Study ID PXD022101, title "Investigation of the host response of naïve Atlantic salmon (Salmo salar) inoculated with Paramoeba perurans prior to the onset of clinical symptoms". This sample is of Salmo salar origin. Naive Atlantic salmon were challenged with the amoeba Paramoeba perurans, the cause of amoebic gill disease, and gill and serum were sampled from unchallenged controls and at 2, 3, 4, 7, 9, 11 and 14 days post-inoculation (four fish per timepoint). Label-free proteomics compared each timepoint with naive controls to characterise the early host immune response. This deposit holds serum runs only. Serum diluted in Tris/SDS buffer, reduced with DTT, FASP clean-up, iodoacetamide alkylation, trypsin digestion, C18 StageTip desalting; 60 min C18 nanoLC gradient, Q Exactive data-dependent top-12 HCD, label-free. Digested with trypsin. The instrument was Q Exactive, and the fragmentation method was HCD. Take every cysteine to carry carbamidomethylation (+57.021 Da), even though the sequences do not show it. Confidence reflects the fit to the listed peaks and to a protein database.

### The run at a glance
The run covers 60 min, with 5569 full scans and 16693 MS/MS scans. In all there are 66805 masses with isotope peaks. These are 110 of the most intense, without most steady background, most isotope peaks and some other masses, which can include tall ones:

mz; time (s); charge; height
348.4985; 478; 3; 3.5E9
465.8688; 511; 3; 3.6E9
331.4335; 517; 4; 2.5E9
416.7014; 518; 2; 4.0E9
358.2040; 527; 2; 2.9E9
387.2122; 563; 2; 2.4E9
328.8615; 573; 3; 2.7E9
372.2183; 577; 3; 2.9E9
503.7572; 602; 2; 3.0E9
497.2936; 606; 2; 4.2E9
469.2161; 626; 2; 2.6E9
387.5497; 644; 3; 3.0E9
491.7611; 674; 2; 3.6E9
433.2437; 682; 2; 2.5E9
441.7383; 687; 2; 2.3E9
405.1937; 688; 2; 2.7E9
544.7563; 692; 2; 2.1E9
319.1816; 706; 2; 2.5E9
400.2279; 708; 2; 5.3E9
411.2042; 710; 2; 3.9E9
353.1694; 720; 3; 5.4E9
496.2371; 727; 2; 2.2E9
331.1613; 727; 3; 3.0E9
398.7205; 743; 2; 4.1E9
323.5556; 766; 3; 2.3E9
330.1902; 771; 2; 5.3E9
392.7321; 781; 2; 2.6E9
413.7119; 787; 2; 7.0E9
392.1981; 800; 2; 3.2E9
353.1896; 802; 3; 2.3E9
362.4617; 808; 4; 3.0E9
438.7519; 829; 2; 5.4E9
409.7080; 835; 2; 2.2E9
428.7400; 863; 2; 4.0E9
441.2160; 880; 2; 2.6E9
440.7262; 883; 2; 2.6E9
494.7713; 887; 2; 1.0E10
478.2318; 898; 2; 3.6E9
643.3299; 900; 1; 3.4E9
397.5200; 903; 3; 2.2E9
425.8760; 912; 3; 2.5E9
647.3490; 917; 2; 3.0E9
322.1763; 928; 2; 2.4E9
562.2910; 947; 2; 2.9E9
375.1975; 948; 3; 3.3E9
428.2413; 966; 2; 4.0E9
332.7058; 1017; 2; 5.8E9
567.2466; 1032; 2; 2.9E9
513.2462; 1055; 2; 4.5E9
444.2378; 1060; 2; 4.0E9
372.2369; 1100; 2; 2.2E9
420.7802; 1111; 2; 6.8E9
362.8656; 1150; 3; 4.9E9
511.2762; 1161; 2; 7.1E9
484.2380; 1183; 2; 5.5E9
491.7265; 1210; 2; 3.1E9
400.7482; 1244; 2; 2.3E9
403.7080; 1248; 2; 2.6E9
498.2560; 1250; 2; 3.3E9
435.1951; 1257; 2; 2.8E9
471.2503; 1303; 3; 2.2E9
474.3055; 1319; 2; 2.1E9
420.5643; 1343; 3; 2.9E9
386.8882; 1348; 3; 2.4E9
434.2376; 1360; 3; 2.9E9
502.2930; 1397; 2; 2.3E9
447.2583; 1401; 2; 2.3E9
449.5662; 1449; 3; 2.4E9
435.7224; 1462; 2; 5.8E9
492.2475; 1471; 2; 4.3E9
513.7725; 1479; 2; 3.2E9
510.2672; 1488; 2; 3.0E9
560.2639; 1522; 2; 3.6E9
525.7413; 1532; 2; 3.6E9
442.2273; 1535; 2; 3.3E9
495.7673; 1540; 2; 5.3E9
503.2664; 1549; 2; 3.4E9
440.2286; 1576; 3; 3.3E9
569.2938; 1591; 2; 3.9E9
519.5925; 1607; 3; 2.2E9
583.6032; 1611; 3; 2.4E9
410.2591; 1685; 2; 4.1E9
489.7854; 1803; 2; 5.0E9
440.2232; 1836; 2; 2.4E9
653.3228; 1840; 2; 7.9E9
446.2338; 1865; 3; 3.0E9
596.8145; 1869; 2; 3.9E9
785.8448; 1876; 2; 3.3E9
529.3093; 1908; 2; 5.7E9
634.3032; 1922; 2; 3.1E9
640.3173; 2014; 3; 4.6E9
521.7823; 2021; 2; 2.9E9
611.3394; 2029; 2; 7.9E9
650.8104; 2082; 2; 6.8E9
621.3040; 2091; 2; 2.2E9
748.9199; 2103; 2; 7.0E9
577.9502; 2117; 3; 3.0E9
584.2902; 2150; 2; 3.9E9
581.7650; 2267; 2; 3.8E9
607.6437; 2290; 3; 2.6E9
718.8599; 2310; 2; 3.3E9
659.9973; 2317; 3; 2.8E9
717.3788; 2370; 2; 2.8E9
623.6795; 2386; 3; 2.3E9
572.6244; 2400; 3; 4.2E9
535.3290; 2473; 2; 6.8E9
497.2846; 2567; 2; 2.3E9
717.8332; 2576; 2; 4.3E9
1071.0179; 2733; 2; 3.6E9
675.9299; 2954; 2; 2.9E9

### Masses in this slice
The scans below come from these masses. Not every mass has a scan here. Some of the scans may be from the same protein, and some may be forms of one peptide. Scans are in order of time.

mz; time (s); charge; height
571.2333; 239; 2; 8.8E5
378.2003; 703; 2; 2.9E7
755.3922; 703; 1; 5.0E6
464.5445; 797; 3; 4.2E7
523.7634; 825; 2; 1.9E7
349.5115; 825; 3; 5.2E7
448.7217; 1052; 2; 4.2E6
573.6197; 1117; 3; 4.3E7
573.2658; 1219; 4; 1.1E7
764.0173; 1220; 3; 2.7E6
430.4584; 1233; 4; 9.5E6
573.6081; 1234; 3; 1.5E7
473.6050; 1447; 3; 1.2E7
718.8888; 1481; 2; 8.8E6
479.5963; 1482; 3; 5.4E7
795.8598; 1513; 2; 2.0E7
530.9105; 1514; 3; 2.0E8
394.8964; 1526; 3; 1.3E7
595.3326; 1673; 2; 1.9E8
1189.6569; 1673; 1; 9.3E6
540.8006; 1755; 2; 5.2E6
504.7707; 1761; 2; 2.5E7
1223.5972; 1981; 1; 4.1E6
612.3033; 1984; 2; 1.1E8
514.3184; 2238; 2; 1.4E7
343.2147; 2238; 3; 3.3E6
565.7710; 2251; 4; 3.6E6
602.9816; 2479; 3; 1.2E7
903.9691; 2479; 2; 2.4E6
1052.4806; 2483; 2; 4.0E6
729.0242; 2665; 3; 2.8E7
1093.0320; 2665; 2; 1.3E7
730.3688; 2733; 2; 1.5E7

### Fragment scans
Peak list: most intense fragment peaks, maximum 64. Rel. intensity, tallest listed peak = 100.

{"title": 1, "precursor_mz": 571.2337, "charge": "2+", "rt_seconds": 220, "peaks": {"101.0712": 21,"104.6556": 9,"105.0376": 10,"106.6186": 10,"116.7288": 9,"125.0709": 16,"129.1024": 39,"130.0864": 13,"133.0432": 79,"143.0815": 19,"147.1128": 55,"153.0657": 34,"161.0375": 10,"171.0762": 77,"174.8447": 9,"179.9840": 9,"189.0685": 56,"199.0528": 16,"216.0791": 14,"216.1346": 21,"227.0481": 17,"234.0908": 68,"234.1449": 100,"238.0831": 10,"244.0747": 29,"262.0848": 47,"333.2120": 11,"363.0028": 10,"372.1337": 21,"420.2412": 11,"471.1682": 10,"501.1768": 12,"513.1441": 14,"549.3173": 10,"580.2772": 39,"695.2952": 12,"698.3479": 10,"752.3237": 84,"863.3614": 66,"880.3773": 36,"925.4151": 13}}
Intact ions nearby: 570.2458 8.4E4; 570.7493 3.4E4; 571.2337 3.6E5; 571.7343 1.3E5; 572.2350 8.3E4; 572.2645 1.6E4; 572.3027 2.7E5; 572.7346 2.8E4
Candidates, best first:
  CTQGDCSVSK (prob. 99%)
From: Venom factor isoform X1 (LOC106592053, A0ABM3DZ83)
Interpreted peaks: 147.1128 y1 | 234.1449 y2 | 333.2120 y3 | 420.2412 y4 | 580.2772 y5 | 695.2952 y6 | 752.3237 y7 | 880.3773 y8 | 262.0848 b2 | 129.1024 y1-H2O | 130.0864 y1-NH3 | 216.1346 y2-H2O | 863.3614 y8-NH3 | 244.0747 b2-H2O | 372.1337 b3-H2O | 133.0432 a1 | 234.0908 a2 | 101.0712 Imm-Q

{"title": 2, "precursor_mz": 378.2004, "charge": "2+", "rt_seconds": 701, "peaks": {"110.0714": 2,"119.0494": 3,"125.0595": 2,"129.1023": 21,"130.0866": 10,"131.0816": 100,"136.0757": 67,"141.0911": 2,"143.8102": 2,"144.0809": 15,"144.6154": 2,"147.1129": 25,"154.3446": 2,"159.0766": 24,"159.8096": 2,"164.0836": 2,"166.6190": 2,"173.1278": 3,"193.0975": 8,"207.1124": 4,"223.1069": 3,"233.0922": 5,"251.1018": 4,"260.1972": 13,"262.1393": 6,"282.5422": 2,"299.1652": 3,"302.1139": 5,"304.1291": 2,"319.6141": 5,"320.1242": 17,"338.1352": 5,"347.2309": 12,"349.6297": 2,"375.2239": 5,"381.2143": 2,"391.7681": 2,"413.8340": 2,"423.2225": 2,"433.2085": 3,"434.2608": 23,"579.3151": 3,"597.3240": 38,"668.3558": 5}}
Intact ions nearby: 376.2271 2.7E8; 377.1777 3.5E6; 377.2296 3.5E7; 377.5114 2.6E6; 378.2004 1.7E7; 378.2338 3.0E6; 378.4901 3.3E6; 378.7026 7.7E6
Candidates, best first:
  SAYSSLK (prob. 99%)
From: Venom factor isoform X1 (LOC106592053, A0ABM3DZ83)
Interpreted peaks: 147.1129 y1 | 260.1972 y2 | 347.2309 y3 | 434.2608 y4 | 597.3240 y5 | 299.1652 y5 2+ | 668.3558 y6 | 159.0766 b2 | 129.1023 y1-H2O | 130.0866 y1-NH3 | 579.3151 y5-H2O | 304.1291 b3-H2O | 131.0816 a2 | 223.1069 int(YS-CO) | 233.0922 int(YS-H2O) | 251.1018 int(YS) | 320.1242 int(YSS-H2O) | 338.1352 int(YSS) | 136.0757 Imm-Y

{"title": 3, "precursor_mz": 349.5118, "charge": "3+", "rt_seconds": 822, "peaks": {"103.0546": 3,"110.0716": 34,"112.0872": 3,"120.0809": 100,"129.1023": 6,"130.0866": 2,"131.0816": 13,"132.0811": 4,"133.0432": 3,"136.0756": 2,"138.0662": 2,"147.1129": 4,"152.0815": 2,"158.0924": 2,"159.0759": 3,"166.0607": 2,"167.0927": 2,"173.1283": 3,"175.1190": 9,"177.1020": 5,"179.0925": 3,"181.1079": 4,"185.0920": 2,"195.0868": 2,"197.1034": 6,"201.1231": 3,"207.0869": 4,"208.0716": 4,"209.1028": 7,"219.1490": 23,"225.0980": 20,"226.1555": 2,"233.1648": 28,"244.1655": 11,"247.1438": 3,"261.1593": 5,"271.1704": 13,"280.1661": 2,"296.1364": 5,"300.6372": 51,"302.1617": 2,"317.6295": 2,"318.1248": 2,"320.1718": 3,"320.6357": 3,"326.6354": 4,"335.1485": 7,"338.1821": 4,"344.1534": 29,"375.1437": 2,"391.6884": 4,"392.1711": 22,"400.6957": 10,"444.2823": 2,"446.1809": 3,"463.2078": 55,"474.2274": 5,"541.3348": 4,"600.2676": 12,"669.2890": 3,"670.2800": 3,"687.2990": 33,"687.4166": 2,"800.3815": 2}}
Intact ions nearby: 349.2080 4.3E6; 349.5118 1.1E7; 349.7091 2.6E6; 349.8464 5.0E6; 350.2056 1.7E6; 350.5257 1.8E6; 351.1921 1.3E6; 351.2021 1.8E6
Candidates, best first:
  VFLSHAGCR (prob. 99%)
From: Venom factor isoform X1 (LOC106592053, A0ABM3DZ83)
Interpreted peaks: 175.1190 y1 | 335.1485 y2 | 392.1711 y3 | 463.2078 y4 | 600.2676 y5 | 300.6372 y5 2+ | 687.2990 y6 | 344.1534 y6 2+ | 800.3815 y7 | 400.6957 y7 2+ | 474.2274 y8 2+ | 247.1438 b2 | 158.0924 y1-NH3 | 318.1248 y2-NH3 | 375.1437 y3-NH3 | 446.1809 y4-NH3 | 669.2890 y6-H2O | 391.6884 y7-H2O 2+ | 219.1490 a2 | 173.1283 int(LS-CO) | 181.1079 int(HA-CO) | 197.1034 int(SH-CO) | 201.1231 int(LS) | 207.0869 int(SH-H2O) | 209.1028 int(HA) | 225.0980 int(SH) | 233.1648 int(FL-CO) | 261.1593 int(FL) | 296.1364 int(SHA) | 320.1718 int(LSH-H2O) | 338.1821 int(LSH) | 110.0716 Imm-H | 112.0872 Imm-R-NH3 | 120.0809 Imm-F | 133.0432 Imm-C(cam)

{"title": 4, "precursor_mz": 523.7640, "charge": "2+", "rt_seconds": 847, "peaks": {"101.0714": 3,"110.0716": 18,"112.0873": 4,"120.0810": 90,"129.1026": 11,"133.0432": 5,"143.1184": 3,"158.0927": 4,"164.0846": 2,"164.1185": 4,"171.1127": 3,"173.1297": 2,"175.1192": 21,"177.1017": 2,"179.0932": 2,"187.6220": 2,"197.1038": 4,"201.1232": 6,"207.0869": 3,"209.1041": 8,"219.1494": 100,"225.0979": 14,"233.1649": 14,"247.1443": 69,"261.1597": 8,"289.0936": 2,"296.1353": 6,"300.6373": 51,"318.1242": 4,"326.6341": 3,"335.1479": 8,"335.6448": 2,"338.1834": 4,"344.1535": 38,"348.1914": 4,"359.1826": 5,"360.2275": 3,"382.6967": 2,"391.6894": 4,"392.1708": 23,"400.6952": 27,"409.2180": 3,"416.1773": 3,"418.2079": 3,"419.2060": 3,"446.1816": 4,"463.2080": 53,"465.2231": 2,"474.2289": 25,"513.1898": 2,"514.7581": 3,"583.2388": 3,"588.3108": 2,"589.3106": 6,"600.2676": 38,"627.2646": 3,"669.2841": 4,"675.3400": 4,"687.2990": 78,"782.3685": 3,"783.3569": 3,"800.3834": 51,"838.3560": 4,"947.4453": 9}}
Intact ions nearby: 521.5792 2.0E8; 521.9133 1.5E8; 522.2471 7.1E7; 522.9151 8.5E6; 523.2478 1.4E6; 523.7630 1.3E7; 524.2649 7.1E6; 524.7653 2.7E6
Same neutral mass as scan 3, in a different charge state and at about the same time. The peaks in common include that scan's y4, y5, y5 2+, y6, y6 2+, y7, y7 2+ and y8 2+.
Candidates, best first:
  VFLSHAGCR (prob. 99%)
From: Venom factor isoform X1 (LOC106592053, A0ABM3DZ83)
Interpreted peaks: 175.1192 y1 | 335.1479 y2 | 392.1708 y3 | 463.2080 y4 | 600.2676 y5 | 300.6373 y5 2+ | 687.2990 y6 | 344.1535 y6 2+ | 800.3834 y7 | 400.6952 y7 2+ | 947.4453 y8 | 474.2289 y8 2+ | 247.1443 b2 | 360.2275 b3 | 158.0927 y1-NH3 | 318.1242 y2-NH3 | 446.1816 y4-NH3 | 583.2388 y5-NH3 | 669.2841 y6-H2O | 782.3685 y7-H2O | 783.3569 y7-NH3 | 391.6894 y7-H2O 2+ | 465.2231 y8-H2O 2+ | 219.1494 a2 | 514.7581 prec-H2O 2+ | 173.1297 int(LS-CO) | 197.1038 int(SH-CO) | 201.1232 int(LS) | 207.0869 int(SH-H2O) | 209.1041 int(HA) | 225.0979 int(SH) | 233.1649 int(FL-CO) | 261.1597 int(FL) | 296.1353 int(SHA) | 338.1834 int(LSH) | 348.1914 int(FLS) | 409.2180 int(LSHA) | 110.0716 Imm-H | 112.0873 Imm-R-NH3 | 120.0810 Imm-F | 133.0432 Imm-C(cam)

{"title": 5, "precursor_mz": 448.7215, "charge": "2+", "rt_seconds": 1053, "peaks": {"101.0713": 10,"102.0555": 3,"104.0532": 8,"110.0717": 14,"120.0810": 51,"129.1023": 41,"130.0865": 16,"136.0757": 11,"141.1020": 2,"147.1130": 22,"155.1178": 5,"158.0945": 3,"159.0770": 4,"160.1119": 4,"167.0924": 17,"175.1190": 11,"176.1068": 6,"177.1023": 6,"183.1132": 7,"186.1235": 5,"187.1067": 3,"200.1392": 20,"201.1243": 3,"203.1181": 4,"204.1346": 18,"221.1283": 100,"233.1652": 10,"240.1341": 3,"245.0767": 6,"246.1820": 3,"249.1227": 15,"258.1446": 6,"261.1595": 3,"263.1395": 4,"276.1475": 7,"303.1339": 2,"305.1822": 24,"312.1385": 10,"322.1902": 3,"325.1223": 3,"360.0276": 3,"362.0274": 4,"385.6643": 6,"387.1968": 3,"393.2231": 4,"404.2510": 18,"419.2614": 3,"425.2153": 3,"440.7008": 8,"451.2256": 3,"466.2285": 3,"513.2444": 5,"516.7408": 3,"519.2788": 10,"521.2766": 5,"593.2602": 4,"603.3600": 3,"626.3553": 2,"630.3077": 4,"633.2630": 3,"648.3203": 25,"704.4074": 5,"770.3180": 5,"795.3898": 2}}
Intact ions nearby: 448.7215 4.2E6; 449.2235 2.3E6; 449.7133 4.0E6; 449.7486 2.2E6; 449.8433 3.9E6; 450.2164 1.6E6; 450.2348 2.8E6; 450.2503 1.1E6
Candidates, best first:
  TFEDVTGK (prob. 99%)
From: Cytosolic non-specific dipeptidase (LOC106605538, A0A1S3RX09)
Interpreted peaks: 147.1130 y1 | 204.1346 y2 | 305.1822 y3 | 404.2510 y4 | 519.2788 y5 | 648.3203 y6 | 795.3898 y7 | 249.1227 b2 | 129.1023 y1-H2O | 130.0865 y1-NH3 | 186.1235 y2-H2O | 187.1067 y2-NH3 | 630.3077 y6-H2O | 221.1283 a2 | 159.0770 int(TG) | 183.1132 int(VT-H2O) | 201.1243 int(VT) | 240.1341 int(VTG-H2O) | 245.0767 int(ED) | 258.1446 int(VTG) | 102.0555 Imm-E | 120.0810 Imm-F

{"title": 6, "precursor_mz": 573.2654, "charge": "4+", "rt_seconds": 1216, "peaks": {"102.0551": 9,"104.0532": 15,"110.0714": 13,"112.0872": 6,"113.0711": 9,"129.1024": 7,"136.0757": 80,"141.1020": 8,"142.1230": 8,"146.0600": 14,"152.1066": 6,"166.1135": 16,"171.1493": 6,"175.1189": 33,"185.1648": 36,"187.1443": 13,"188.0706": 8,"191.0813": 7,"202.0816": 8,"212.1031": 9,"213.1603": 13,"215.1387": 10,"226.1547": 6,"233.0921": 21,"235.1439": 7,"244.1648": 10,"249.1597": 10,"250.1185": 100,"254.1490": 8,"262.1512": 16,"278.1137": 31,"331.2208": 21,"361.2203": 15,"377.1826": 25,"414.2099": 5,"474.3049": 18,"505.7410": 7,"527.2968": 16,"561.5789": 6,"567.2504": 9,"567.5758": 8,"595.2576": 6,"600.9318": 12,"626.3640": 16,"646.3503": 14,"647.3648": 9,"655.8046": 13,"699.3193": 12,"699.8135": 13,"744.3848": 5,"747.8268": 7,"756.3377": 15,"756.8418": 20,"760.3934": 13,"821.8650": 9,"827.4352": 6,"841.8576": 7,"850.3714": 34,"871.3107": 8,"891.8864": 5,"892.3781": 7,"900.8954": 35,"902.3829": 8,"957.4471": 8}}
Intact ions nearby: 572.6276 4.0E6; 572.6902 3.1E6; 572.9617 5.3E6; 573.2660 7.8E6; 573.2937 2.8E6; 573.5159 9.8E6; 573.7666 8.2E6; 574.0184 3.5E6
Candidates, best first:
  NYVLTGMNSYHSNPHEDRR (prob. 99%)
From: Hemagglutinin/amebocyte aggregation factor (LOC106599956, A0ABM3DAF0)
Interpreted peaks: 175.1189 y1 | 331.2208 y2 | 166.1135 y2 2+ | 505.7410 y8 2+ | 655.8046 y10 2+ | 699.3193 y11 2+ | 756.3377 y12 2+ | 821.8650 y13 2+ | 850.3714 y14 2+ | 567.2504 y14 3+ | 900.8954 y15 2+ | 600.9318 y15 3+ | 957.4471 y16 2+ | 278.1137 b2 | 377.1826 b3 | 747.8268 y12-NH3 2+ | 841.8576 y14-NH3 2+ | 891.8864 y15-H2O 2+ | 892.3781 y15-NH3 2+ | 250.1185 a2 | 185.1648 int(VL-CO) | 187.1443 int(LT-CO) | 202.0816 int(NS) | 212.1031 int(NP) | 213.1603 int(VL) | 215.1387 int(LT) | 102.0551 Imm-E | 104.0532 Imm-M | 110.0714 Imm-H | 112.0872 Imm-R-NH3 | 136.0757 Imm-Y | 756.8418 y12 2+ 13C

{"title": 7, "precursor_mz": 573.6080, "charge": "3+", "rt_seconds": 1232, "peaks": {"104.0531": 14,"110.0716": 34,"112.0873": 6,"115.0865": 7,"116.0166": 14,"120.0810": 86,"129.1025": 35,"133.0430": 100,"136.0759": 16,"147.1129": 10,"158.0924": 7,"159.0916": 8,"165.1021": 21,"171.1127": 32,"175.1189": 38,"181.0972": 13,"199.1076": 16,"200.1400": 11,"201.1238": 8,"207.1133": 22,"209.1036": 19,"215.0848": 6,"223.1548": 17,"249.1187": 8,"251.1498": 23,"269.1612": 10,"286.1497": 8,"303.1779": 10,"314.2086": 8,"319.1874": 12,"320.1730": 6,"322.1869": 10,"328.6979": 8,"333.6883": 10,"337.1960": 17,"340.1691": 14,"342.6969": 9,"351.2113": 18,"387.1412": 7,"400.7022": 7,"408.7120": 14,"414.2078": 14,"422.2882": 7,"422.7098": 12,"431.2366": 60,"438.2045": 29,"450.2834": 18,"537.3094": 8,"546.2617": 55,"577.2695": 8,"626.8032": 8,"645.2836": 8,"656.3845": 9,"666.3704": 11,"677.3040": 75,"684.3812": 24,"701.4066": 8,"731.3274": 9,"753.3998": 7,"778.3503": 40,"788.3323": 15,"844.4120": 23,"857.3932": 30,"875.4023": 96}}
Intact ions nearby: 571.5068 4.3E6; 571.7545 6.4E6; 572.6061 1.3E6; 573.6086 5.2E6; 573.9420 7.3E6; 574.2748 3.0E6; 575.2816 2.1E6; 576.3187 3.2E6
Candidates, best first:
  KAHISFCPTMDQQR (prob. 99%)
From: Inter-alpha-trypsin inhibitor heavy chain H3 (LOC106565822, A0A1S3LD30)
Interpreted peaks: 175.1189 y1 | 303.1779 y2 | 431.2366 y3 | 546.2617 y4 | 677.3040 y5 | 778.3503 y6 | 875.4023 y7 | 438.2045 y7 2+ | 200.1400 b2 | 337.1960 b3 | 450.2834 b4 | 537.3094 b5 | 269.1612 b5 2+ | 684.3812 b6 | 342.6969 b6 2+ | 844.4120 b7 | 422.7098 b7 2+ | 158.0924 y1-NH3 | 286.1497 y2-NH3 | 414.2078 y3-NH3 | 857.3932 y7-H2O | 319.1874 b3-H2O | 320.1730 b3-NH3 | 666.3704 b6-H2O | 333.6883 b6-H2O 2+ | 422.2882 a4 | 656.3845 a6 | 171.1127 int(PT-CO) | 181.0972 int(PT-H2O) | 199.1076 int(PT) | 201.1238 int(IS) | 209.1036 int(AH) | 223.1548 int(HI-CO) | 251.1498 int(HI) | 322.1869 int(AHI) | 104.0531 Imm-M | 110.0716 Imm-H | 112.0873 Imm-R-NH3 | 120.0810 Imm-F | 133.0430 Imm-C(cam)

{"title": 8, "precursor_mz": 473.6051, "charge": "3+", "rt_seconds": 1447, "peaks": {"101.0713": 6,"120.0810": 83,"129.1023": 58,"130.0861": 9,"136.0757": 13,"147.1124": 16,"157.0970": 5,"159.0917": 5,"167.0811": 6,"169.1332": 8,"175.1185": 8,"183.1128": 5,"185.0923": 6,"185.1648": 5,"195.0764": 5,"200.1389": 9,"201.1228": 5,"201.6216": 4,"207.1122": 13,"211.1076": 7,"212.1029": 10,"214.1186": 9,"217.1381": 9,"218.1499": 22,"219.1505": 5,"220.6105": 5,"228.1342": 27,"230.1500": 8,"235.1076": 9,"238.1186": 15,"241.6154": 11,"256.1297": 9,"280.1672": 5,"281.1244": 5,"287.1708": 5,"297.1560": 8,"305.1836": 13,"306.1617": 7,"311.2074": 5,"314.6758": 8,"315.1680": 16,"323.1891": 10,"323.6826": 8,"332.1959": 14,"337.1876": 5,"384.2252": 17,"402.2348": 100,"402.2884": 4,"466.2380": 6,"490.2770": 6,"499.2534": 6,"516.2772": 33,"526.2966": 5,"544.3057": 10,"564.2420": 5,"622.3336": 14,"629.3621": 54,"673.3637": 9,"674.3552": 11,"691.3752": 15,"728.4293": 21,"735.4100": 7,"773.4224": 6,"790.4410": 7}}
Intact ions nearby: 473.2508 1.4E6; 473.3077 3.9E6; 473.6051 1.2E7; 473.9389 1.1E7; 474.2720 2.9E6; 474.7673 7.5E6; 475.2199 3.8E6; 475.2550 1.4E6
Candidates, best first:
  TKVQSFVLNPSAK (prob. 99%)
From: Venom factor isoform X1 (LOC106592053, A0ABM3DZ83)
Interpreted peaks: 147.1124 y1 | 218.1499 y2 | 305.1836 y3 | 402.2348 y4 | 201.6216 y4 2+ | 516.2772 y5 | 629.3621 y6 | 728.4293 y7 | 230.1500 b2 | 544.3057 b5 | 691.3752 b6 | 790.4410 b7 | 129.1023 y1-H2O | 130.0861 y1-NH3 | 200.1389 y2-H2O | 201.1228 y2-NH3 | 287.1708 y3-H2O | 384.2252 y4-H2O | 499.2534 y5-NH3 | 311.2074 b3-H2O | 526.2966 b5-H2O | 673.3637 b6-H2O | 674.3552 b6-NH3 | 337.1876 b6-H2O 2+ | 773.4224 b7-NH3 | 157.0970 int(PS-CO) | 167.0811 int(PS-H2O) | 185.0923 int(PS) | 207.1122 int(SF-CO) | 212.1029 int(NP) | 228.1342 int(VQ) | 235.1076 int(SF) | 238.1186 int(PSA-H2O) | 256.1297 int(PSA) | 297.1560 int(VQS-H2O) | 315.1680 int(VQS) | 101.0713 Imm-Q | 120.0810 Imm-F | 219.1505 y2 13C

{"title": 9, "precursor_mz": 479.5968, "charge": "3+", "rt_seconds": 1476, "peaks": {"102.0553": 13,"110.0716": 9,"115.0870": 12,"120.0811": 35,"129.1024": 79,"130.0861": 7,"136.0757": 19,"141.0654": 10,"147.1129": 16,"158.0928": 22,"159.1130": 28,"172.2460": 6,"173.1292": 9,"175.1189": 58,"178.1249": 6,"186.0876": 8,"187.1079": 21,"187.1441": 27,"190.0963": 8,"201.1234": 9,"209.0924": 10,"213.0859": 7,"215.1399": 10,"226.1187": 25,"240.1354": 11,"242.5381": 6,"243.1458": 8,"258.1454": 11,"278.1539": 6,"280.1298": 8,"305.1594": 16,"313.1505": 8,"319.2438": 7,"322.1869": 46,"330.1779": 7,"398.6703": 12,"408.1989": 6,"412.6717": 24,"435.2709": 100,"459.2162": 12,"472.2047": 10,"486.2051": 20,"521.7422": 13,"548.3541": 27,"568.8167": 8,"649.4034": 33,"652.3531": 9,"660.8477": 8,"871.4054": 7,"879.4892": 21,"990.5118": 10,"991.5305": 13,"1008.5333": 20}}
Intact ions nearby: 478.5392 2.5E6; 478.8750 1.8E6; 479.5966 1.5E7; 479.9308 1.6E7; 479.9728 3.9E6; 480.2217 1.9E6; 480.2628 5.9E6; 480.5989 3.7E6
Candidates, best first:
  VSNKETETIIFR (prob. 99%)
From: Venom factor isoform X1 (LOC106592053, A0ABM3DZ83)
Interpreted peaks: 175.1189 y1 | 322.1869 y2 | 435.2709 y3 | 548.3541 y4 | 649.4034 y5 | 879.4892 y7 | 1008.5333 y8 | 568.8167 y9 2+ | 187.1079 b2 | 158.0928 y1-NH3 | 305.1594 y2-NH3 | 660.8477 y11-NH3 2+ | 871.4054 b8-H2O | 159.1130 a2 | 187.1441 int(TI-CO) | 215.1399 int(TI) | 240.1354 int(KE-H2O) | 243.1458 int(NK) | 258.1454 int(KE) | 330.1779 int(SNK) | 459.2162 int(SNKE) | 102.0553 Imm-E | 120.0811 Imm-F

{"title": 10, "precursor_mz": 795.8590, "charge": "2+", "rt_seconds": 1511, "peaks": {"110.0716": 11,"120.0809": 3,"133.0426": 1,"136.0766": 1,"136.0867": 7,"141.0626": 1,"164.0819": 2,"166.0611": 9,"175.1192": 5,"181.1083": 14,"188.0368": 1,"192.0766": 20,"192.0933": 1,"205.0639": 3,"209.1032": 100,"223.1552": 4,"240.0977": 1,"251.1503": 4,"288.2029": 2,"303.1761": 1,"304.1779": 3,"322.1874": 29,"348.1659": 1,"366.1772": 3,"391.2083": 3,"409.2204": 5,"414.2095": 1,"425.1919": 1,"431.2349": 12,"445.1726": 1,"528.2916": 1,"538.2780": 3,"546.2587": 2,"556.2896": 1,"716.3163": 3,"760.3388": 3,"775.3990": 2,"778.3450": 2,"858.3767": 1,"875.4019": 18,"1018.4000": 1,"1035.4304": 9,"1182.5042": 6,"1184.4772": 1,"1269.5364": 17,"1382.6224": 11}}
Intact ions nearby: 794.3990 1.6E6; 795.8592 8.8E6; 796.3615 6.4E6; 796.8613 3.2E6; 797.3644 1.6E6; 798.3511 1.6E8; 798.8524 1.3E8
Relative to scan 7, this peptide measures about 128.10 Da lighter. The peaks in common include scan 7's y1, y2, y3, y4, y6 and y7. Moved by the same mass: that scan's b3 to 209.1032 (b2 here), b4 to 322.1874 (b3 here), b5 to 409.2204 (b4 here), b6 to 556.2896 (b5 here), b7 to 716.3163 (b6 here).
Candidates, best first:
  AHISFCPTMDQQR (prob. 99%)
From: Inter-alpha-trypsin inhibitor heavy chain H3 (LOC106565822, A0A1S3LD30)
Interpreted peaks: 175.1192 y1 | 303.1761 y2 | 431.2349 y3 | 546.2587 y4 | 778.3450 y6 | 875.4019 y7 | 1035.4304 y8 | 1182.5042 y9 | 1269.5364 y10 | 1382.6224 y11 | 760.3388 y12 2+ | 209.1032 b2 | 322.1874 b3 | 409.2204 b4 | 556.2896 b5 | 716.3163 b6 | 414.2095 y3-NH3 | 858.3767 y7-NH3 | 1018.4000 y8-NH3 | 304.1779 b3-H2O | 391.2083 b4-H2O | 538.2780 b5-H2O | 181.1083 a2 | 528.2916 a5 | 223.1552 int(HI-CO) | 251.1503 int(HI) | 445.1726 int(PTMD) | 110.0716 Imm-H | 120.0809 Imm-F | 133.0426 Imm-C(cam)

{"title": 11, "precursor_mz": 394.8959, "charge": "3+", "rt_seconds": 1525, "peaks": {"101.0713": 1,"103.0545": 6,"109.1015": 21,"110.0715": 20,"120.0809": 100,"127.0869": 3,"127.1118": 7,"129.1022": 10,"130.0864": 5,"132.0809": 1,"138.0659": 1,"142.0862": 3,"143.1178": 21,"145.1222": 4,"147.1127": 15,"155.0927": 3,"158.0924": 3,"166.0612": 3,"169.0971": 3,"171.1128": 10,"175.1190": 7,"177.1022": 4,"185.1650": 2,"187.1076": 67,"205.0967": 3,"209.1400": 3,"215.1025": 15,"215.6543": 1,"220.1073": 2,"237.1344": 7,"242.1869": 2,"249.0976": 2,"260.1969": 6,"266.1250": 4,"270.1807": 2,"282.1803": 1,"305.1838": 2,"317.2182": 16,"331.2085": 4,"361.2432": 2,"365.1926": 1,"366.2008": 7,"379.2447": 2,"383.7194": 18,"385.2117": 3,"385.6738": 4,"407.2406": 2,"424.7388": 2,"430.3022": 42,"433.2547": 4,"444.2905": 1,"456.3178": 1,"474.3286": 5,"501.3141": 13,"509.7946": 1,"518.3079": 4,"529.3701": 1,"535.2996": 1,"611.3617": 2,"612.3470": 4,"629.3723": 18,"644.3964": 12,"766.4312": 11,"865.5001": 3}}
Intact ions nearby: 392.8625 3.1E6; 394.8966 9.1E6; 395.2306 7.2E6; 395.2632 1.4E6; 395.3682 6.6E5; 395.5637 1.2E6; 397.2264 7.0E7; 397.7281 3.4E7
Candidates, best first:
  FGIVHQGLGVR (prob. 99%)
From: Inter-alpha-trypsin inhibitor heavy chain H3 (LOC106565822, A0A1S3LD30)
Interpreted peaks: 175.1190 y1 | 331.2085 y3 | 444.2905 y4 | 501.3141 y5 | 629.3723 y6 | 766.4312 y7 | 383.7194 y7 2+ | 865.5001 y8 | 433.2547 y8 2+ | 518.3079 y10 2+ | 205.0967 b2 | 158.0924 y1-NH3 | 612.3470 y6-NH3 | 424.7388 y8-NH3 2+ | 509.7946 y10-NH3 2+ | 177.1022 a2 | 270.1807 int(GIV) | 365.1926 int(VHQ) | 407.2406 int(GIVH) | 101.0713 Imm-Q | 110.0715 Imm-H | 120.0809 Imm-F

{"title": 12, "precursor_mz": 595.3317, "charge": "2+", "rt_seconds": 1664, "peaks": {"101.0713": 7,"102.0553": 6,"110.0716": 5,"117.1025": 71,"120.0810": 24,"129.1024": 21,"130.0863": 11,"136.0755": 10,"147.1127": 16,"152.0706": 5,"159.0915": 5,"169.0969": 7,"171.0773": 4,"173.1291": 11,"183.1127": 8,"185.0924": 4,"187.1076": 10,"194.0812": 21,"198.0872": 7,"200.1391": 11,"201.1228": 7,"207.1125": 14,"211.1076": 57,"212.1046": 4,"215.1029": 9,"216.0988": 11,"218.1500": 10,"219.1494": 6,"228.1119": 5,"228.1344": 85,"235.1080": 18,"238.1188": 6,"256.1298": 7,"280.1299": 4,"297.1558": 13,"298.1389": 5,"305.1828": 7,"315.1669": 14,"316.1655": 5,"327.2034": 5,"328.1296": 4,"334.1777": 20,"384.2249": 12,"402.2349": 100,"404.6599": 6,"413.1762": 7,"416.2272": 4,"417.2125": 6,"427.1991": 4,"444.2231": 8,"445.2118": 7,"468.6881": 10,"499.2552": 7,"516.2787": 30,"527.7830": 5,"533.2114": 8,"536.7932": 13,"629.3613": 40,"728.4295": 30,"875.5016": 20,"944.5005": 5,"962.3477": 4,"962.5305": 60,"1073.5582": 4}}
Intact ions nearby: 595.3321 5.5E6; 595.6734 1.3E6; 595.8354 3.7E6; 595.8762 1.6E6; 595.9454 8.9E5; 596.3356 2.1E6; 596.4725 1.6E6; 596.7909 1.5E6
Against scan 8, the neutral mass is about 229.14 Da lighter. The peaks in common include scan 8's y1, y2, y3, y4, y5, y6 and y7. Moved by the same mass: that scan's b5 to 315.1669 (b3 here).
Candidates, best first:
  VQSFVLNPSAK (prob. 99%)
From: Venom factor isoform X1 (LOC106592053, A0ABM3DZ83)
Interpreted peaks: 147.1127 y1 | 218.1500 y2 | 305.1828 y3 | 402.2349 y4 | 516.2787 y5 | 629.3613 y6 | 728.4295 y7 | 875.5016 y8 | 962.5305 y9 | 228.1344 b2 | 315.1669 b3 | 129.1024 y1-H2O | 130.0863 y1-NH3 | 201.1228 y2-NH3 | 384.2249 y4-H2O | 499.2552 y5-NH3 | 1073.5582 y10-NH3 | 536.7932 y10-H2O 2+ | 211.1076 b2-NH3 | 297.1558 b3-H2O | 298.1389 b3-NH3 | 444.2231 b4-H2O | 445.2118 b4-NH3 | 200.1391 a2 | 185.0924 int(PS) | 198.0872 int(QS-H2O) | 207.1125 int(SF-CO) | 212.1046 int(NP) | 216.0988 int(QS) | 235.1080 int(SF) | 238.1188 int(PSA-H2O) | 256.1298 int(PSA) | 316.1655 int(SFV-H2O) | 327.2034 int(VLN) | 334.1777 int(SFV) | 101.0713 Imm-Q | 120.0810 Imm-F

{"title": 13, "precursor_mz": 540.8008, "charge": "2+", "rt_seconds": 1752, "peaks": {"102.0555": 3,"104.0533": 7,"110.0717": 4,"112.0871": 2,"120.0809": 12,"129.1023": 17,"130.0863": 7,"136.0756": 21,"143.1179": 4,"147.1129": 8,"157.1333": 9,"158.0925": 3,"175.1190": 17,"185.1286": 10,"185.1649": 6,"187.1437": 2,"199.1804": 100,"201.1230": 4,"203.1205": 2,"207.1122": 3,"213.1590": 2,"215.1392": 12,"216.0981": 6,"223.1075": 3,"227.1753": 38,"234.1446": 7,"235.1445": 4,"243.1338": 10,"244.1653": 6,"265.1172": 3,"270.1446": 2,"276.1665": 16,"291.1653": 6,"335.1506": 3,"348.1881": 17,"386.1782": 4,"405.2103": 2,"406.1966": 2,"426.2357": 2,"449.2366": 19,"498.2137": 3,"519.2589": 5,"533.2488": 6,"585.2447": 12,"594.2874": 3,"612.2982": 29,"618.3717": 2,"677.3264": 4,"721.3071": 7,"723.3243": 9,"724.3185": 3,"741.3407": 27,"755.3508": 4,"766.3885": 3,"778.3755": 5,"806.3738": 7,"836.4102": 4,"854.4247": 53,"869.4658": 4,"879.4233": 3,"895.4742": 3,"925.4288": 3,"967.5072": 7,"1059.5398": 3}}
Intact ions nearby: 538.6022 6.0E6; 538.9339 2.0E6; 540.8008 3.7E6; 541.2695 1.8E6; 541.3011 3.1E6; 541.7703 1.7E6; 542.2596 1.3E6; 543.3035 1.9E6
Candidates, best first:
  LLLEYTGGSK (prob. 99%)
From: Cation-independent mannose-6-phosphate receptor isoform X1 (LOC106571395, A0A1S3M9P5)
Interpreted peaks: 147.1129 y1 | 234.1446 y2 | 291.1653 y3 | 348.1881 y4 | 449.2366 y5 | 612.2982 y6 | 741.3407 y7 | 854.4247 y8 | 967.5072 y9 | 227.1753 b2 | 129.1023 y1-H2O | 130.0863 y1-NH3 | 594.2874 y6-H2O | 723.3243 y7-H2O | 724.3185 y7-NH3 | 836.4102 y8-H2O | 199.1804 a2 | 215.1392 int(LE-CO) | 216.0981 int(TGG) | 243.1338 int(LE) | 265.1172 int(YT) | 406.1966 int(LEY) | 102.0555 Imm-E | 136.0756 Imm-Y

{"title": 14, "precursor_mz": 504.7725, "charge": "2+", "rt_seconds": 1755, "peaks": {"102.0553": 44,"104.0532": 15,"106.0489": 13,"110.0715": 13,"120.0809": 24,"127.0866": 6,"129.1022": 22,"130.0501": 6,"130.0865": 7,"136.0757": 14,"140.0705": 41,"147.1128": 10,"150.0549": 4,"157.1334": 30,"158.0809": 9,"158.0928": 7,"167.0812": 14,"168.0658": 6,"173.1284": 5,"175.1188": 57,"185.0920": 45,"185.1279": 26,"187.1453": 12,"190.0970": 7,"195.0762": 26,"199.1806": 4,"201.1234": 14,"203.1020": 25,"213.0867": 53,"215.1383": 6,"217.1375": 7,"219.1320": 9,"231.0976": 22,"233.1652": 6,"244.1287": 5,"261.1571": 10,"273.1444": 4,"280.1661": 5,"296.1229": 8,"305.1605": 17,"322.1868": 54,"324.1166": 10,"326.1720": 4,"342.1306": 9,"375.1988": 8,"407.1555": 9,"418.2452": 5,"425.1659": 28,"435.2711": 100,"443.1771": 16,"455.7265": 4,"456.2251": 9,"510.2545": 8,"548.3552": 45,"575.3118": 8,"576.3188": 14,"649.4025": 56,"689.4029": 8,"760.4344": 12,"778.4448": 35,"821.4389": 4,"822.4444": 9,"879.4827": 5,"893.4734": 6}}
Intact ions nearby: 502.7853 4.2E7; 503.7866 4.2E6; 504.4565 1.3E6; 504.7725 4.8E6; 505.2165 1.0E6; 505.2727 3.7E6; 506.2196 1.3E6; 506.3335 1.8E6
Against scan 9, the neutral mass is about 428.24 Da lighter. The peaks in common include that scan's y1, y2, y3, y4 and y5.
Candidates, best first:
  ETETIIFR (prob. 99%)
From: Venom factor isoform X1 (LOC106592053, A0ABM3DZ83)
Interpreted peaks: 175.1188 y1 | 322.1868 y2 | 435.2711 y3 | 548.3552 y4 | 649.4025 y5 | 778.4448 y6 | 231.0976 b2 | 158.0928 y1-NH3 | 305.1605 y2-NH3 | 418.2452 y3-NH3 | 760.4344 y6-H2O | 213.0867 b2-H2O | 342.1306 b3-H2O | 443.1771 b4-H2O | 102.0553 a1 | 203.1020 a2 | 187.1453 int(TI-CO) | 215.1383 int(TI) | 233.1652 int(IF-CO) | 261.1571 int(IF) | 120.0809 Imm-F

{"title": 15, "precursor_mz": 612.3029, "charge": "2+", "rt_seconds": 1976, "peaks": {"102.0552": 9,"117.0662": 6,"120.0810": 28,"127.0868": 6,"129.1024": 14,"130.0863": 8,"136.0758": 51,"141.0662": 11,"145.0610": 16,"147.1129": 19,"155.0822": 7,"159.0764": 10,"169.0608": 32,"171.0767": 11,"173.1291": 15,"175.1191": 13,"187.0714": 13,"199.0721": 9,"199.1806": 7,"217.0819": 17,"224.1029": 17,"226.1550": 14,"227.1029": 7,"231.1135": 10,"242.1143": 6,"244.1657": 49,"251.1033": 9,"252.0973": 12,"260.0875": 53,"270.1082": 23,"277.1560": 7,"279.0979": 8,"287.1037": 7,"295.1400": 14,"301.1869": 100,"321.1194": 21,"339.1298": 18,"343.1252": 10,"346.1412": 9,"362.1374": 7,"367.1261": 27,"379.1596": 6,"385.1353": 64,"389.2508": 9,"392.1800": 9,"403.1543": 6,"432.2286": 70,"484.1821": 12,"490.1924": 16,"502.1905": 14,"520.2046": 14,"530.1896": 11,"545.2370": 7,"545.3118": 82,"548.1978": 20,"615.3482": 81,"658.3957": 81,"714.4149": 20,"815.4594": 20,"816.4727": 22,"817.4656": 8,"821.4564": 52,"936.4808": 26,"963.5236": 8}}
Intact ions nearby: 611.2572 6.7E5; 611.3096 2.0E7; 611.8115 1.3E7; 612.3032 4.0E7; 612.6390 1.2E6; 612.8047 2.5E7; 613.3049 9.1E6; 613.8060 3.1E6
Candidates, best first:
  EGTDYLIMGPK (prob. 99%)
From: Venom factor isoform X1 (LOC106592053, A0ABM3DZ83)
Interpreted peaks: 147.1129 y1 | 244.1657 y2 | 301.1869 y3 | 432.2286 y4 | 545.3118 y5 | 658.3957 y6 | 821.4564 y7 | 936.4808 y8 | 187.0714 b2 | 129.1024 y1-H2O | 130.0863 y1-NH3 | 226.1550 y2-H2O | 169.0608 b2-H2O | 270.1082 b3-H2O | 385.1353 b4-H2O | 548.1978 b5-H2O | 102.0552 a1 | 159.0764 a2 | 127.0868 int(GP-CO) | 155.0822 int(GP) | 199.0721 int(TD-H2O) | 217.0819 int(TD) | 251.1033 int(DY-CO) | 277.1560 int(YL) | 279.0979 int(DY) | 392.1800 int(DYL) | 136.0758 Imm-Y

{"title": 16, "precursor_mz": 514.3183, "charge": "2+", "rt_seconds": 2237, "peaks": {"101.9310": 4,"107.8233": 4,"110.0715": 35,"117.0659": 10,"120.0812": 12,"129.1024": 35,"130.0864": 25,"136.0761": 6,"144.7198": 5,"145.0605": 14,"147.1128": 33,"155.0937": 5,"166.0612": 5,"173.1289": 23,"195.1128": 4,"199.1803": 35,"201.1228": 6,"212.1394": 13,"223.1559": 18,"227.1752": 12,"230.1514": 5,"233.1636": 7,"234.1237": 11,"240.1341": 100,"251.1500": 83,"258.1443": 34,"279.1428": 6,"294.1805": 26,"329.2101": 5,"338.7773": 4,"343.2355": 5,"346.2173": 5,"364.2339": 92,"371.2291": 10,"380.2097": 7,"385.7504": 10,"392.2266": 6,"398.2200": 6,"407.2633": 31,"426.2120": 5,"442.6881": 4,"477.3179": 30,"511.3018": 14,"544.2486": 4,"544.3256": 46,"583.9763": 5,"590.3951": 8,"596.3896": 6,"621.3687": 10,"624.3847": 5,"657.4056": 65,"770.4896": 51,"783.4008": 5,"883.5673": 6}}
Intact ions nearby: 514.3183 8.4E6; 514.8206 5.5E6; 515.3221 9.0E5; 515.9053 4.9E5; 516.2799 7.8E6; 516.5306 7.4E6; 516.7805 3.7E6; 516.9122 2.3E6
Candidates, best first:
  GSLIIHLFK (prob. 99%)
From: Venom factor isoform X1 (LOC106592053, A0ABM3DZ83)
Interpreted peaks: 147.1128 y1 | 294.1805 y2 | 407.2633 y3 | 544.3256 y4 | 657.4056 y5 | 329.2101 y5 2+ | 770.4896 y6 | 385.7504 y6 2+ | 883.5673 y7 | 145.0605 b2 | 258.1443 b3 | 371.2291 b4 | 621.3687 b6 | 129.1024 y1-H2O | 130.0864 y1-NH3 | 240.1341 b3-H2O | 117.0659 a2 | 230.1514 a3 | 343.2355 a4 | 173.1289 int(SL-CO) | 199.1803 int(LI-CO) | 201.1228 int(SL) | 223.1559 int(IH-CO) | 227.1752 int(LI) | 251.1500 int(IH) | 364.2339 int(IIH) | 398.2200 int(HLF) | 477.3179 int(LIIH) | 511.3018 int(IHLF) | 110.0715 Imm-H | 120.0812 Imm-F

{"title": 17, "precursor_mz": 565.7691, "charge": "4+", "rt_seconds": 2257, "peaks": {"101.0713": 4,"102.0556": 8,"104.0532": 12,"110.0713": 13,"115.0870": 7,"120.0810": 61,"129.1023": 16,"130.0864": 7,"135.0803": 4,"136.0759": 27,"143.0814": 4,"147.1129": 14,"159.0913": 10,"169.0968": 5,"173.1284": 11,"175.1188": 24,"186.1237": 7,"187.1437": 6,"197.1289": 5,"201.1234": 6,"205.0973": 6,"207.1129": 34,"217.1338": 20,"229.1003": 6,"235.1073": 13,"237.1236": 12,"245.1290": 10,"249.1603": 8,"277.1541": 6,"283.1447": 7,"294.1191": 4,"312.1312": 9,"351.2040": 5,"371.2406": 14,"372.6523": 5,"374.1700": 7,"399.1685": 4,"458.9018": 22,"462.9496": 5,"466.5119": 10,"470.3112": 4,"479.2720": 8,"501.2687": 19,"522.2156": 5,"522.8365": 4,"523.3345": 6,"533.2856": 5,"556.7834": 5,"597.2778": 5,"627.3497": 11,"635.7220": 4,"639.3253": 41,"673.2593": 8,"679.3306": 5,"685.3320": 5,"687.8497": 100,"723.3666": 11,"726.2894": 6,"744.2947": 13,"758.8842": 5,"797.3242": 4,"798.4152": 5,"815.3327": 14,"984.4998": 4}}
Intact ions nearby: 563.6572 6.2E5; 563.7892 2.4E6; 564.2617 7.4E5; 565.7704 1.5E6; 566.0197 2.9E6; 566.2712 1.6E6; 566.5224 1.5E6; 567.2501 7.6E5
Candidates, best first:
  SSHMTEAAAPFEWLNEQRR (prob. 90%)
From: Venom factor isoform X1 (LOC106592053, A0ABM3DZ83)
Interpreted peaks: 175.1188 y1 | 501.2687 y7 2+ | 639.3253 y9 2+ | 687.8497 y10 2+ | 458.9018 y10 3+ | 723.3666 y11 2+ | 758.8842 y12 2+ | 312.1312 b3 | 673.2593 b6 | 744.2947 b7 | 372.6523 b7 2+ | 815.3327 b8 | 685.3320 y5-NH3 | 798.4152 y6-NH3 | 984.4998 y7-NH3 | 556.7834 y8-H2O 2+ | 679.3306 y10-NH3 2+ | 294.1191 b3-H2O | 726.2894 b7-H2O | 797.3242 b8-H2O | 399.1685 b8-H2O 2+ | 115.0870 int(AA-CO) | 143.0814 int(AA) | 169.0968 int(AP) | 217.1338 int(PF-CO) | 245.1290 int(PF) | 374.1700 int(PFE) | 101.0713 Imm-Q | 102.0556 Imm-E | 104.0532 Imm-M | 110.0713 Imm-H | 120.0810 Imm-F | 159.0913 Imm-W

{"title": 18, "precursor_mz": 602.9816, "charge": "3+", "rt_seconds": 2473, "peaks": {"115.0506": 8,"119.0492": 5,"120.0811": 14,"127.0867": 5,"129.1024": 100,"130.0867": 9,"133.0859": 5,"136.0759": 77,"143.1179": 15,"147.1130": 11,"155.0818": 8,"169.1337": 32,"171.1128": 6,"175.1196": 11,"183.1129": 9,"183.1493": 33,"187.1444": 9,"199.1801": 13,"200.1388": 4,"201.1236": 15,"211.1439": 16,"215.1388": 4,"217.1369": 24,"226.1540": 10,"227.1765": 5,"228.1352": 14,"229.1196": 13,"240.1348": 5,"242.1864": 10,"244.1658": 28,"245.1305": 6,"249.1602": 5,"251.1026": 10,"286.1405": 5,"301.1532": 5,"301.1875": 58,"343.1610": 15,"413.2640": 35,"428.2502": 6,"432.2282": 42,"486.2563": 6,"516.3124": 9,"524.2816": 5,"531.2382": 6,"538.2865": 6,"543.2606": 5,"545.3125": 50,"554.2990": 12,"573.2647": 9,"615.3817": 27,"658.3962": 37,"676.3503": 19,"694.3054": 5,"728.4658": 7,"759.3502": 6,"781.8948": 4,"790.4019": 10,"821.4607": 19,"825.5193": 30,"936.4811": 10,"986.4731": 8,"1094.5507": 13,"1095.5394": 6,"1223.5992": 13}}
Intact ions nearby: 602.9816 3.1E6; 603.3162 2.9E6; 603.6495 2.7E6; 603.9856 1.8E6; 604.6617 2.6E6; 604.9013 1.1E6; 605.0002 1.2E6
Compared with scan 15, the neutral mass is about 583.33 Da heavier. The peaks in common include scan 15's y1, y2, y3, y4, y5, y6, y7 and y8.
Candidates, best first:
  GGLDLKEGTDYLIMGPK (prob. 99%)
From: Venom factor isoform X1 (LOC106592053, A0ABM3DZ83)
Interpreted peaks: 147.1130 y1 | 244.1658 y2 | 301.1875 y3 | 432.2282 y4 | 545.3125 y5 | 658.3962 y6 | 821.4607 y7 | 936.4811 y8 | 1094.5507 y10 | 1223.5992 y11 | 676.3503 y12 2+ | 790.4019 y14 2+ | 115.0506 b2 | 228.1352 b3 | 343.1610 b4 | 986.4731 b10 | 129.1024 y1-H2O | 130.0867 y1-NH3 | 226.1540 y2-H2O | 781.8948 y14-NH3 2+ | 200.1388 a3 | 127.0867 int(GP-CO) | 143.1179 int(GL-CO) | 155.0818 int(GP) | 171.1128 int(GL) | 199.1801 int(LI-CO) | 201.1236 int(LD-CO) | 217.1369 int(IM-CO) | 227.1765 int(LI) | 229.1196 int(LD) | 242.1864 int(LK) | 245.1305 int(IM) | 286.1405 int(GLD) | 428.2502 int(LKEG) | 486.2563 int(DLKE) | 136.0759 Imm-Y

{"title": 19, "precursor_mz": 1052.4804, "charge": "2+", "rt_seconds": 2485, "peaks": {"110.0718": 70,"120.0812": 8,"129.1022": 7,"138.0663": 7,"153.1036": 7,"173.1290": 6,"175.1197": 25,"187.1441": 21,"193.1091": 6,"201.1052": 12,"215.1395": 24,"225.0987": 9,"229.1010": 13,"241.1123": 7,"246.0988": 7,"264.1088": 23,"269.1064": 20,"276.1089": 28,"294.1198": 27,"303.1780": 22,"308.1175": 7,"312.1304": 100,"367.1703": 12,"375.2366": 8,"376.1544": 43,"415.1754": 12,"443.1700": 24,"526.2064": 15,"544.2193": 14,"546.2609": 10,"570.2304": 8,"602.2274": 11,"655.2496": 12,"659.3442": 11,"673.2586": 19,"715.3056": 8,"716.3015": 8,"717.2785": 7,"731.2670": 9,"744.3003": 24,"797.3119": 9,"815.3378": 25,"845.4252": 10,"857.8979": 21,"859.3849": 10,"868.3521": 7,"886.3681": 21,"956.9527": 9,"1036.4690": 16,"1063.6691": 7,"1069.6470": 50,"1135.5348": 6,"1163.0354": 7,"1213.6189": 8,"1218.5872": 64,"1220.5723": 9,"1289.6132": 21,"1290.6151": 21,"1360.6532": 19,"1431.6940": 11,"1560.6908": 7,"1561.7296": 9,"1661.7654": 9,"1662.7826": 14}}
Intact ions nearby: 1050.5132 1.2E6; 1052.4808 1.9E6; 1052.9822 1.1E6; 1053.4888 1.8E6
Relative to scan 17, this peptide measures about 156.10 Da lighter. Recurring here: that scan's b3, b6, b7, b8 and y1.
Candidates, best first:
  SSHMTEAAAPFEWLNEQR (prob. 99%)
From: Venom factor isoform X1 (LOC106592053, A0ABM3DZ83)
Interpreted peaks: 175.1197 y1 | 303.1780 y2 | 546.2609 y4 | 659.3442 y5 | 845.4252 y6 | 1218.5872 y9 | 1289.6132 y10 | 1360.6532 y11 | 1431.6940 y12 | 1661.7654 y14 | 312.1304 b3 | 443.1700 b4 | 544.2193 b5 | 673.2586 b6 | 744.3003 b7 | 815.3378 b8 | 886.3681 b9 | 956.9527 y16-NH3 2+ | 294.1198 b3-H2O | 526.2064 b5-H2O | 655.2496 b6-H2O | 797.3119 b8-H2O | 868.3521 b9-H2O | 415.1754 a4 | 716.3015 a7 | 225.0987 int(SH) | 241.1123 int(HM-CO) | 269.1064 int(HM) | 110.0718 Imm-H | 120.0812 Imm-F | 1290.6151 y10 13C | 1662.7826 y14 13C

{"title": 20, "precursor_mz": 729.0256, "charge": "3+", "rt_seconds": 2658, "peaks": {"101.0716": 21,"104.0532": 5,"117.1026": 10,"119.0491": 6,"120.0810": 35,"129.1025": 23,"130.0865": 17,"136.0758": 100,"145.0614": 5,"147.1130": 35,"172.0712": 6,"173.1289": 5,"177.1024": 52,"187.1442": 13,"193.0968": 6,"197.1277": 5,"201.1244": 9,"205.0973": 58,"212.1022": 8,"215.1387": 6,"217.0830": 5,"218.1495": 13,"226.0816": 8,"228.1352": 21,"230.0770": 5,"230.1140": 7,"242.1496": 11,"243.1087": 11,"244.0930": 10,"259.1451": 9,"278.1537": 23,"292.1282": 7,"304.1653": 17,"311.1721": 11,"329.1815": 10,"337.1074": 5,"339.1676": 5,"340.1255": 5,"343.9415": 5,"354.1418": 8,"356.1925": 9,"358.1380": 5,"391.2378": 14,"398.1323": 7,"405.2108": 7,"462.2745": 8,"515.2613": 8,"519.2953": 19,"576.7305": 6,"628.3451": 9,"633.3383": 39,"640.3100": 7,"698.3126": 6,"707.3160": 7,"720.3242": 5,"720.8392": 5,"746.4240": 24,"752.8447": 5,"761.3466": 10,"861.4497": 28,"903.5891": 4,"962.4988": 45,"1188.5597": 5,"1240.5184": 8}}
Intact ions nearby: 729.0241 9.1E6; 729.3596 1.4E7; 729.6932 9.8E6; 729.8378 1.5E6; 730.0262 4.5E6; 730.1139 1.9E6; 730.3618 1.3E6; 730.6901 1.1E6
Candidates, best first:
  GFVQTIQDNGYTDINGALMK (prob. 99%)
From: Inter-alpha-trypsin inhibitor heavy chain H3 (LOC106565822, A0A1S3LD30)
Interpreted peaks: 147.1130 y1 | 278.1537 y2 | 391.2378 y3 | 462.2745 y4 | 519.2953 y5 | 633.3383 y6 | 746.4240 y7 | 861.4497 y8 | 962.4988 y9 | 205.0973 b2 | 304.1653 b3 | 129.1025 y1-H2O | 130.0865 y1-NH3 | 640.3100 y12-NH3 2+ | 515.2613 b5-H2O | 628.3451 b6-H2O | 177.1024 a2 | 172.0712 int(NG) | 187.1442 int(TI-CO) | 197.1277 int(TI-H2O) | 212.1022 int(QT-H2O) | 215.1387 int(TI) | 217.0830 int(TD) | 228.1352 int(VQ) | 230.0770 int(DN) | 230.1140 int(QT) | 242.1496 int(IQ) | 243.1087 int(NGA) | 244.0930 int(QD) | 311.1721 int(VQT-H2O) | 329.1815 int(VQT) | 356.1925 int(INGA) | 358.1380 int(QDN) | 101.0716 Imm-Q | 104.0532 Imm-M | 120.0810 Imm-F | 136.0758 Imm-Y

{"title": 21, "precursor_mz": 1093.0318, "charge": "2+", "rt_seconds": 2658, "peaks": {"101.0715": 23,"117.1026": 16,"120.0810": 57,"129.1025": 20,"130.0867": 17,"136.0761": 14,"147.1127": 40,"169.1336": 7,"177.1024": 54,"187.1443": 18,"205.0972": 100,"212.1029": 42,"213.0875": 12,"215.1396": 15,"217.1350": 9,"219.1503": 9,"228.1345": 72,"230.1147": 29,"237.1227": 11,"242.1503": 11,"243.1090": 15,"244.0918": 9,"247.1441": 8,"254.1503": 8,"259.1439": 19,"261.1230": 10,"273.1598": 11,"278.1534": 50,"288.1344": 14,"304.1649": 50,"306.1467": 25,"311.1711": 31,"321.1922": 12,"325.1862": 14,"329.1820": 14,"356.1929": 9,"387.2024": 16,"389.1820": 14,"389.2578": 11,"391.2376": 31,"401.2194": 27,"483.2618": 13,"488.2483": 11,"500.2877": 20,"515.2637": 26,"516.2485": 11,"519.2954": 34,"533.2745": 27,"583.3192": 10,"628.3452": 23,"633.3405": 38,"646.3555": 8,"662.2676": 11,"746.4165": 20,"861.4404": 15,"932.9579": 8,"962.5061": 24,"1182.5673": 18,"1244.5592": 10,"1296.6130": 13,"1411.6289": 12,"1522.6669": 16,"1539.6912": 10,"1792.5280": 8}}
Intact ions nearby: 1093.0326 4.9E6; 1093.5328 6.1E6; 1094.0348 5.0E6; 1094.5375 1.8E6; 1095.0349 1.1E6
Same neutral mass as scan 20, in a different charge state and at about the same time. The peaks in common include scan 20's y1, y2, y3, y5, y6, y7, y8 and y9.
Candidates, best first:
  GFVQTIQDNGYTDINGALMK (prob. 99%)
From: Inter-alpha-trypsin inhibitor heavy chain H3 (LOC106565822, A0A1S3LD30)
Interpreted peaks: 147.1127 y1 | 278.1534 y2 | 391.2376 y3 | 519.2954 y5 | 633.3405 y6 | 746.4165 y7 | 861.4404 y8 | 962.5061 y9 | 1182.5673 y11 | 1296.6130 y12 | 1411.6289 y13 | 1539.6912 y14 | 205.0972 b2 | 304.1649 b3 | 533.2745 b5 | 646.3555 b6 | 129.1025 y1-H2O | 130.0867 y1-NH3 | 261.1230 y2-NH3 | 1522.6669 y14-NH3 | 932.9579 y17-NH3 2+ | 515.2637 b5-H2O | 516.2485 b5-NH3 | 628.3452 b6-H2O | 177.1024 a2 | 187.1443 int(TI-CO) | 212.1029 int(QT-H2O) | 215.1396 int(TI) | 219.1503 int(FV-CO) | 228.1345 int(VQ) | 230.1147 int(QT) | 242.1503 int(IQ) | 243.1090 int(NGA) | 244.0918 int(QD) | 247.1441 int(FV) | 311.1711 int(VQT-H2O) | 329.1820 int(VQT) | 356.1929 int(INGA) | 101.0715 Imm-Q | 120.0810 Imm-F | 136.0761 Imm-Y

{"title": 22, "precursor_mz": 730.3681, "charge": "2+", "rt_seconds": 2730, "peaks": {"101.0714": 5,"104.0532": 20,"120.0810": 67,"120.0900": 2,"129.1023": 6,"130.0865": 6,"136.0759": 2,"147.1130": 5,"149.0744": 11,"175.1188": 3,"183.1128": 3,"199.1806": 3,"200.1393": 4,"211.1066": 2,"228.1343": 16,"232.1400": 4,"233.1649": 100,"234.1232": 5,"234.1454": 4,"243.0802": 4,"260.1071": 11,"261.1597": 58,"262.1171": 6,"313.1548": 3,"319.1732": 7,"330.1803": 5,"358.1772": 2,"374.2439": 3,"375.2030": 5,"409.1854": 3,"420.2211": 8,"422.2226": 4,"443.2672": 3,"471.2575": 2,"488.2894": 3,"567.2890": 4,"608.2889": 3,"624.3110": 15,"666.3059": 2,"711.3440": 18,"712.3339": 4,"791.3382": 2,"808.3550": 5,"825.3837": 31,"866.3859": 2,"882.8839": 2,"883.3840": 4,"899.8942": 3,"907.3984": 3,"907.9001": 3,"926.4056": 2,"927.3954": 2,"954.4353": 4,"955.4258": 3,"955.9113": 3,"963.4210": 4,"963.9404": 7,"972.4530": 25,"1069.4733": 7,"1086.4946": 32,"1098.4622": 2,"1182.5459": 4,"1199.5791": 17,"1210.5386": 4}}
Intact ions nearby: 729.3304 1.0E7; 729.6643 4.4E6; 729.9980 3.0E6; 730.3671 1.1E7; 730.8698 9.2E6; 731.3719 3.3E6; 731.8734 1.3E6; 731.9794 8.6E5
Candidates, best first: no confident match

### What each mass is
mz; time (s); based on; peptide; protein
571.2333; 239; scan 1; CTQGDCSVSK; Venom factor isoform X1 (A0ABM3DZ83)
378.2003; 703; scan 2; SAYSSLK; Venom factor isoform X1 (A0ABM3DZ83)
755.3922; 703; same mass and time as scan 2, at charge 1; SAYSSLK; Venom factor isoform X1 (A0ABM3DZ83)
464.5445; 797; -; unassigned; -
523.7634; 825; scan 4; VFLSHAGCR; Venom factor isoform X1 (A0ABM3DZ83)
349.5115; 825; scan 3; VFLSHAGCR; Venom factor isoform X1 (A0ABM3DZ83)
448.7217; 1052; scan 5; TFEDVTGK; Cytosolic non-specific dipeptidase (A0A1S3RX09)
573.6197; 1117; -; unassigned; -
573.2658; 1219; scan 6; NYVLTGMNSYHSNPHEDRR; Hemagglutinin/amebocyte aggregation factor (A0ABM3DAF0)
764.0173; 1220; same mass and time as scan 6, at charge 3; NYVLTGMNSYHSNPHEDRR; Hemagglutinin/amebocyte aggregation factor (A0ABM3DAF0)
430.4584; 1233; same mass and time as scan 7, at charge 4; KAHISFCPTMDQQR; Inter-alpha-trypsin inhibitor heavy chain H3 (A0A1S3LD30)
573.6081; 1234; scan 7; KAHISFCPTMDQQR; Inter-alpha-trypsin inhibitor heavy chain H3 (A0A1S3LD30)
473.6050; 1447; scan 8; TKVQSFVLNPSAK; Venom factor isoform X1 (A0ABM3DZ83)
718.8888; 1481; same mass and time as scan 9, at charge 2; VSNKETETIIFR; Venom factor isoform X1 (A0ABM3DZ83)
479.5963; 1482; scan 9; VSNKETETIIFR; Venom factor isoform X1 (A0ABM3DZ83)
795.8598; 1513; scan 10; AHISFCPTMDQQR; Inter-alpha-trypsin inhibitor heavy chain H3 (A0A1S3LD30)
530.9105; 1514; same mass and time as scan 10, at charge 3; AHISFCPTMDQQR; Inter-alpha-trypsin inhibitor heavy chain H3 (A0A1S3LD30)
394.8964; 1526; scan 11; FGIVHQGLGVR; Inter-alpha-trypsin inhibitor heavy chain H3 (A0A1S3LD30)
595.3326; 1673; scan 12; VQSFVLNPSAK; Venom factor isoform X1 (A0ABM3DZ83)
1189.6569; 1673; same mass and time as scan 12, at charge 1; VQSFVLNPSAK; Venom factor isoform X1 (A0ABM3DZ83)
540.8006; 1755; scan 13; LLLEYTGGSK; Cation-independent mannose-6-phosphate receptor isoform X1 (A0A1S3M9P5)
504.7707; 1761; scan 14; ETETIIFR; Venom factor isoform X1 (A0ABM3DZ83)
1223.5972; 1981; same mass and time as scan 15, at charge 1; EGTDYLIMGPK; Venom factor isoform X1 (A0ABM3DZ83)
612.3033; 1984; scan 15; EGTDYLIMGPK; Venom factor isoform X1 (A0ABM3DZ83)
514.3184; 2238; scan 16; GSLIIHLFK; Venom factor isoform X1 (A0ABM3DZ83)
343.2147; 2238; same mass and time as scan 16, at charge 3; GSLIIHLFK; Venom factor isoform X1 (A0ABM3DZ83)
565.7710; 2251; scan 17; SSHMTEAAAPFEWLNEQRR; Venom factor isoform X1 (A0ABM3DZ83)
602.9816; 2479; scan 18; GGLDLKEGTDYLIMGPK; Venom factor isoform X1 (A0ABM3DZ83)
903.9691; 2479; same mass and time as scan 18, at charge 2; GGLDLKEGTDYLIMGPK; Venom factor isoform X1 (A0ABM3DZ83)
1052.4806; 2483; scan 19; SSHMTEAAAPFEWLNEQR; Venom factor isoform X1 (A0ABM3DZ83)
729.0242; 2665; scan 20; GFVQTIQDNGYTDINGALMK; Inter-alpha-trypsin inhibitor heavy chain H3 (A0A1S3LD30)
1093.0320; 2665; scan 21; GFVQTIQDNGYTDINGALMK; Inter-alpha-trypsin inhibitor heavy chain H3 (A0A1S3LD30)
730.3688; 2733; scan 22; unassigned; -

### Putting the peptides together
- Scans 1, 2, 3, 4, 8, 9, 12, 14, 15, 16, 17, 18 and 19: 12 peptides of Venom factor isoform X1 (LOC106592053, A0ABM3DZ83). These scans cover residues 1041-1053, 1283-1289, 1350-1368, 1548-1568, 1619-1628 and 1689-1714 of its 1774 residues.
- Scans 7, 10, 11, 20 and 21: 4 peptides of Inter-alpha-trypsin inhibitor heavy chain H3 (LOC106565822, A0A1S3LD30). These scans cover residues 230-243, 359-378 and 728-738 of its 909 residues.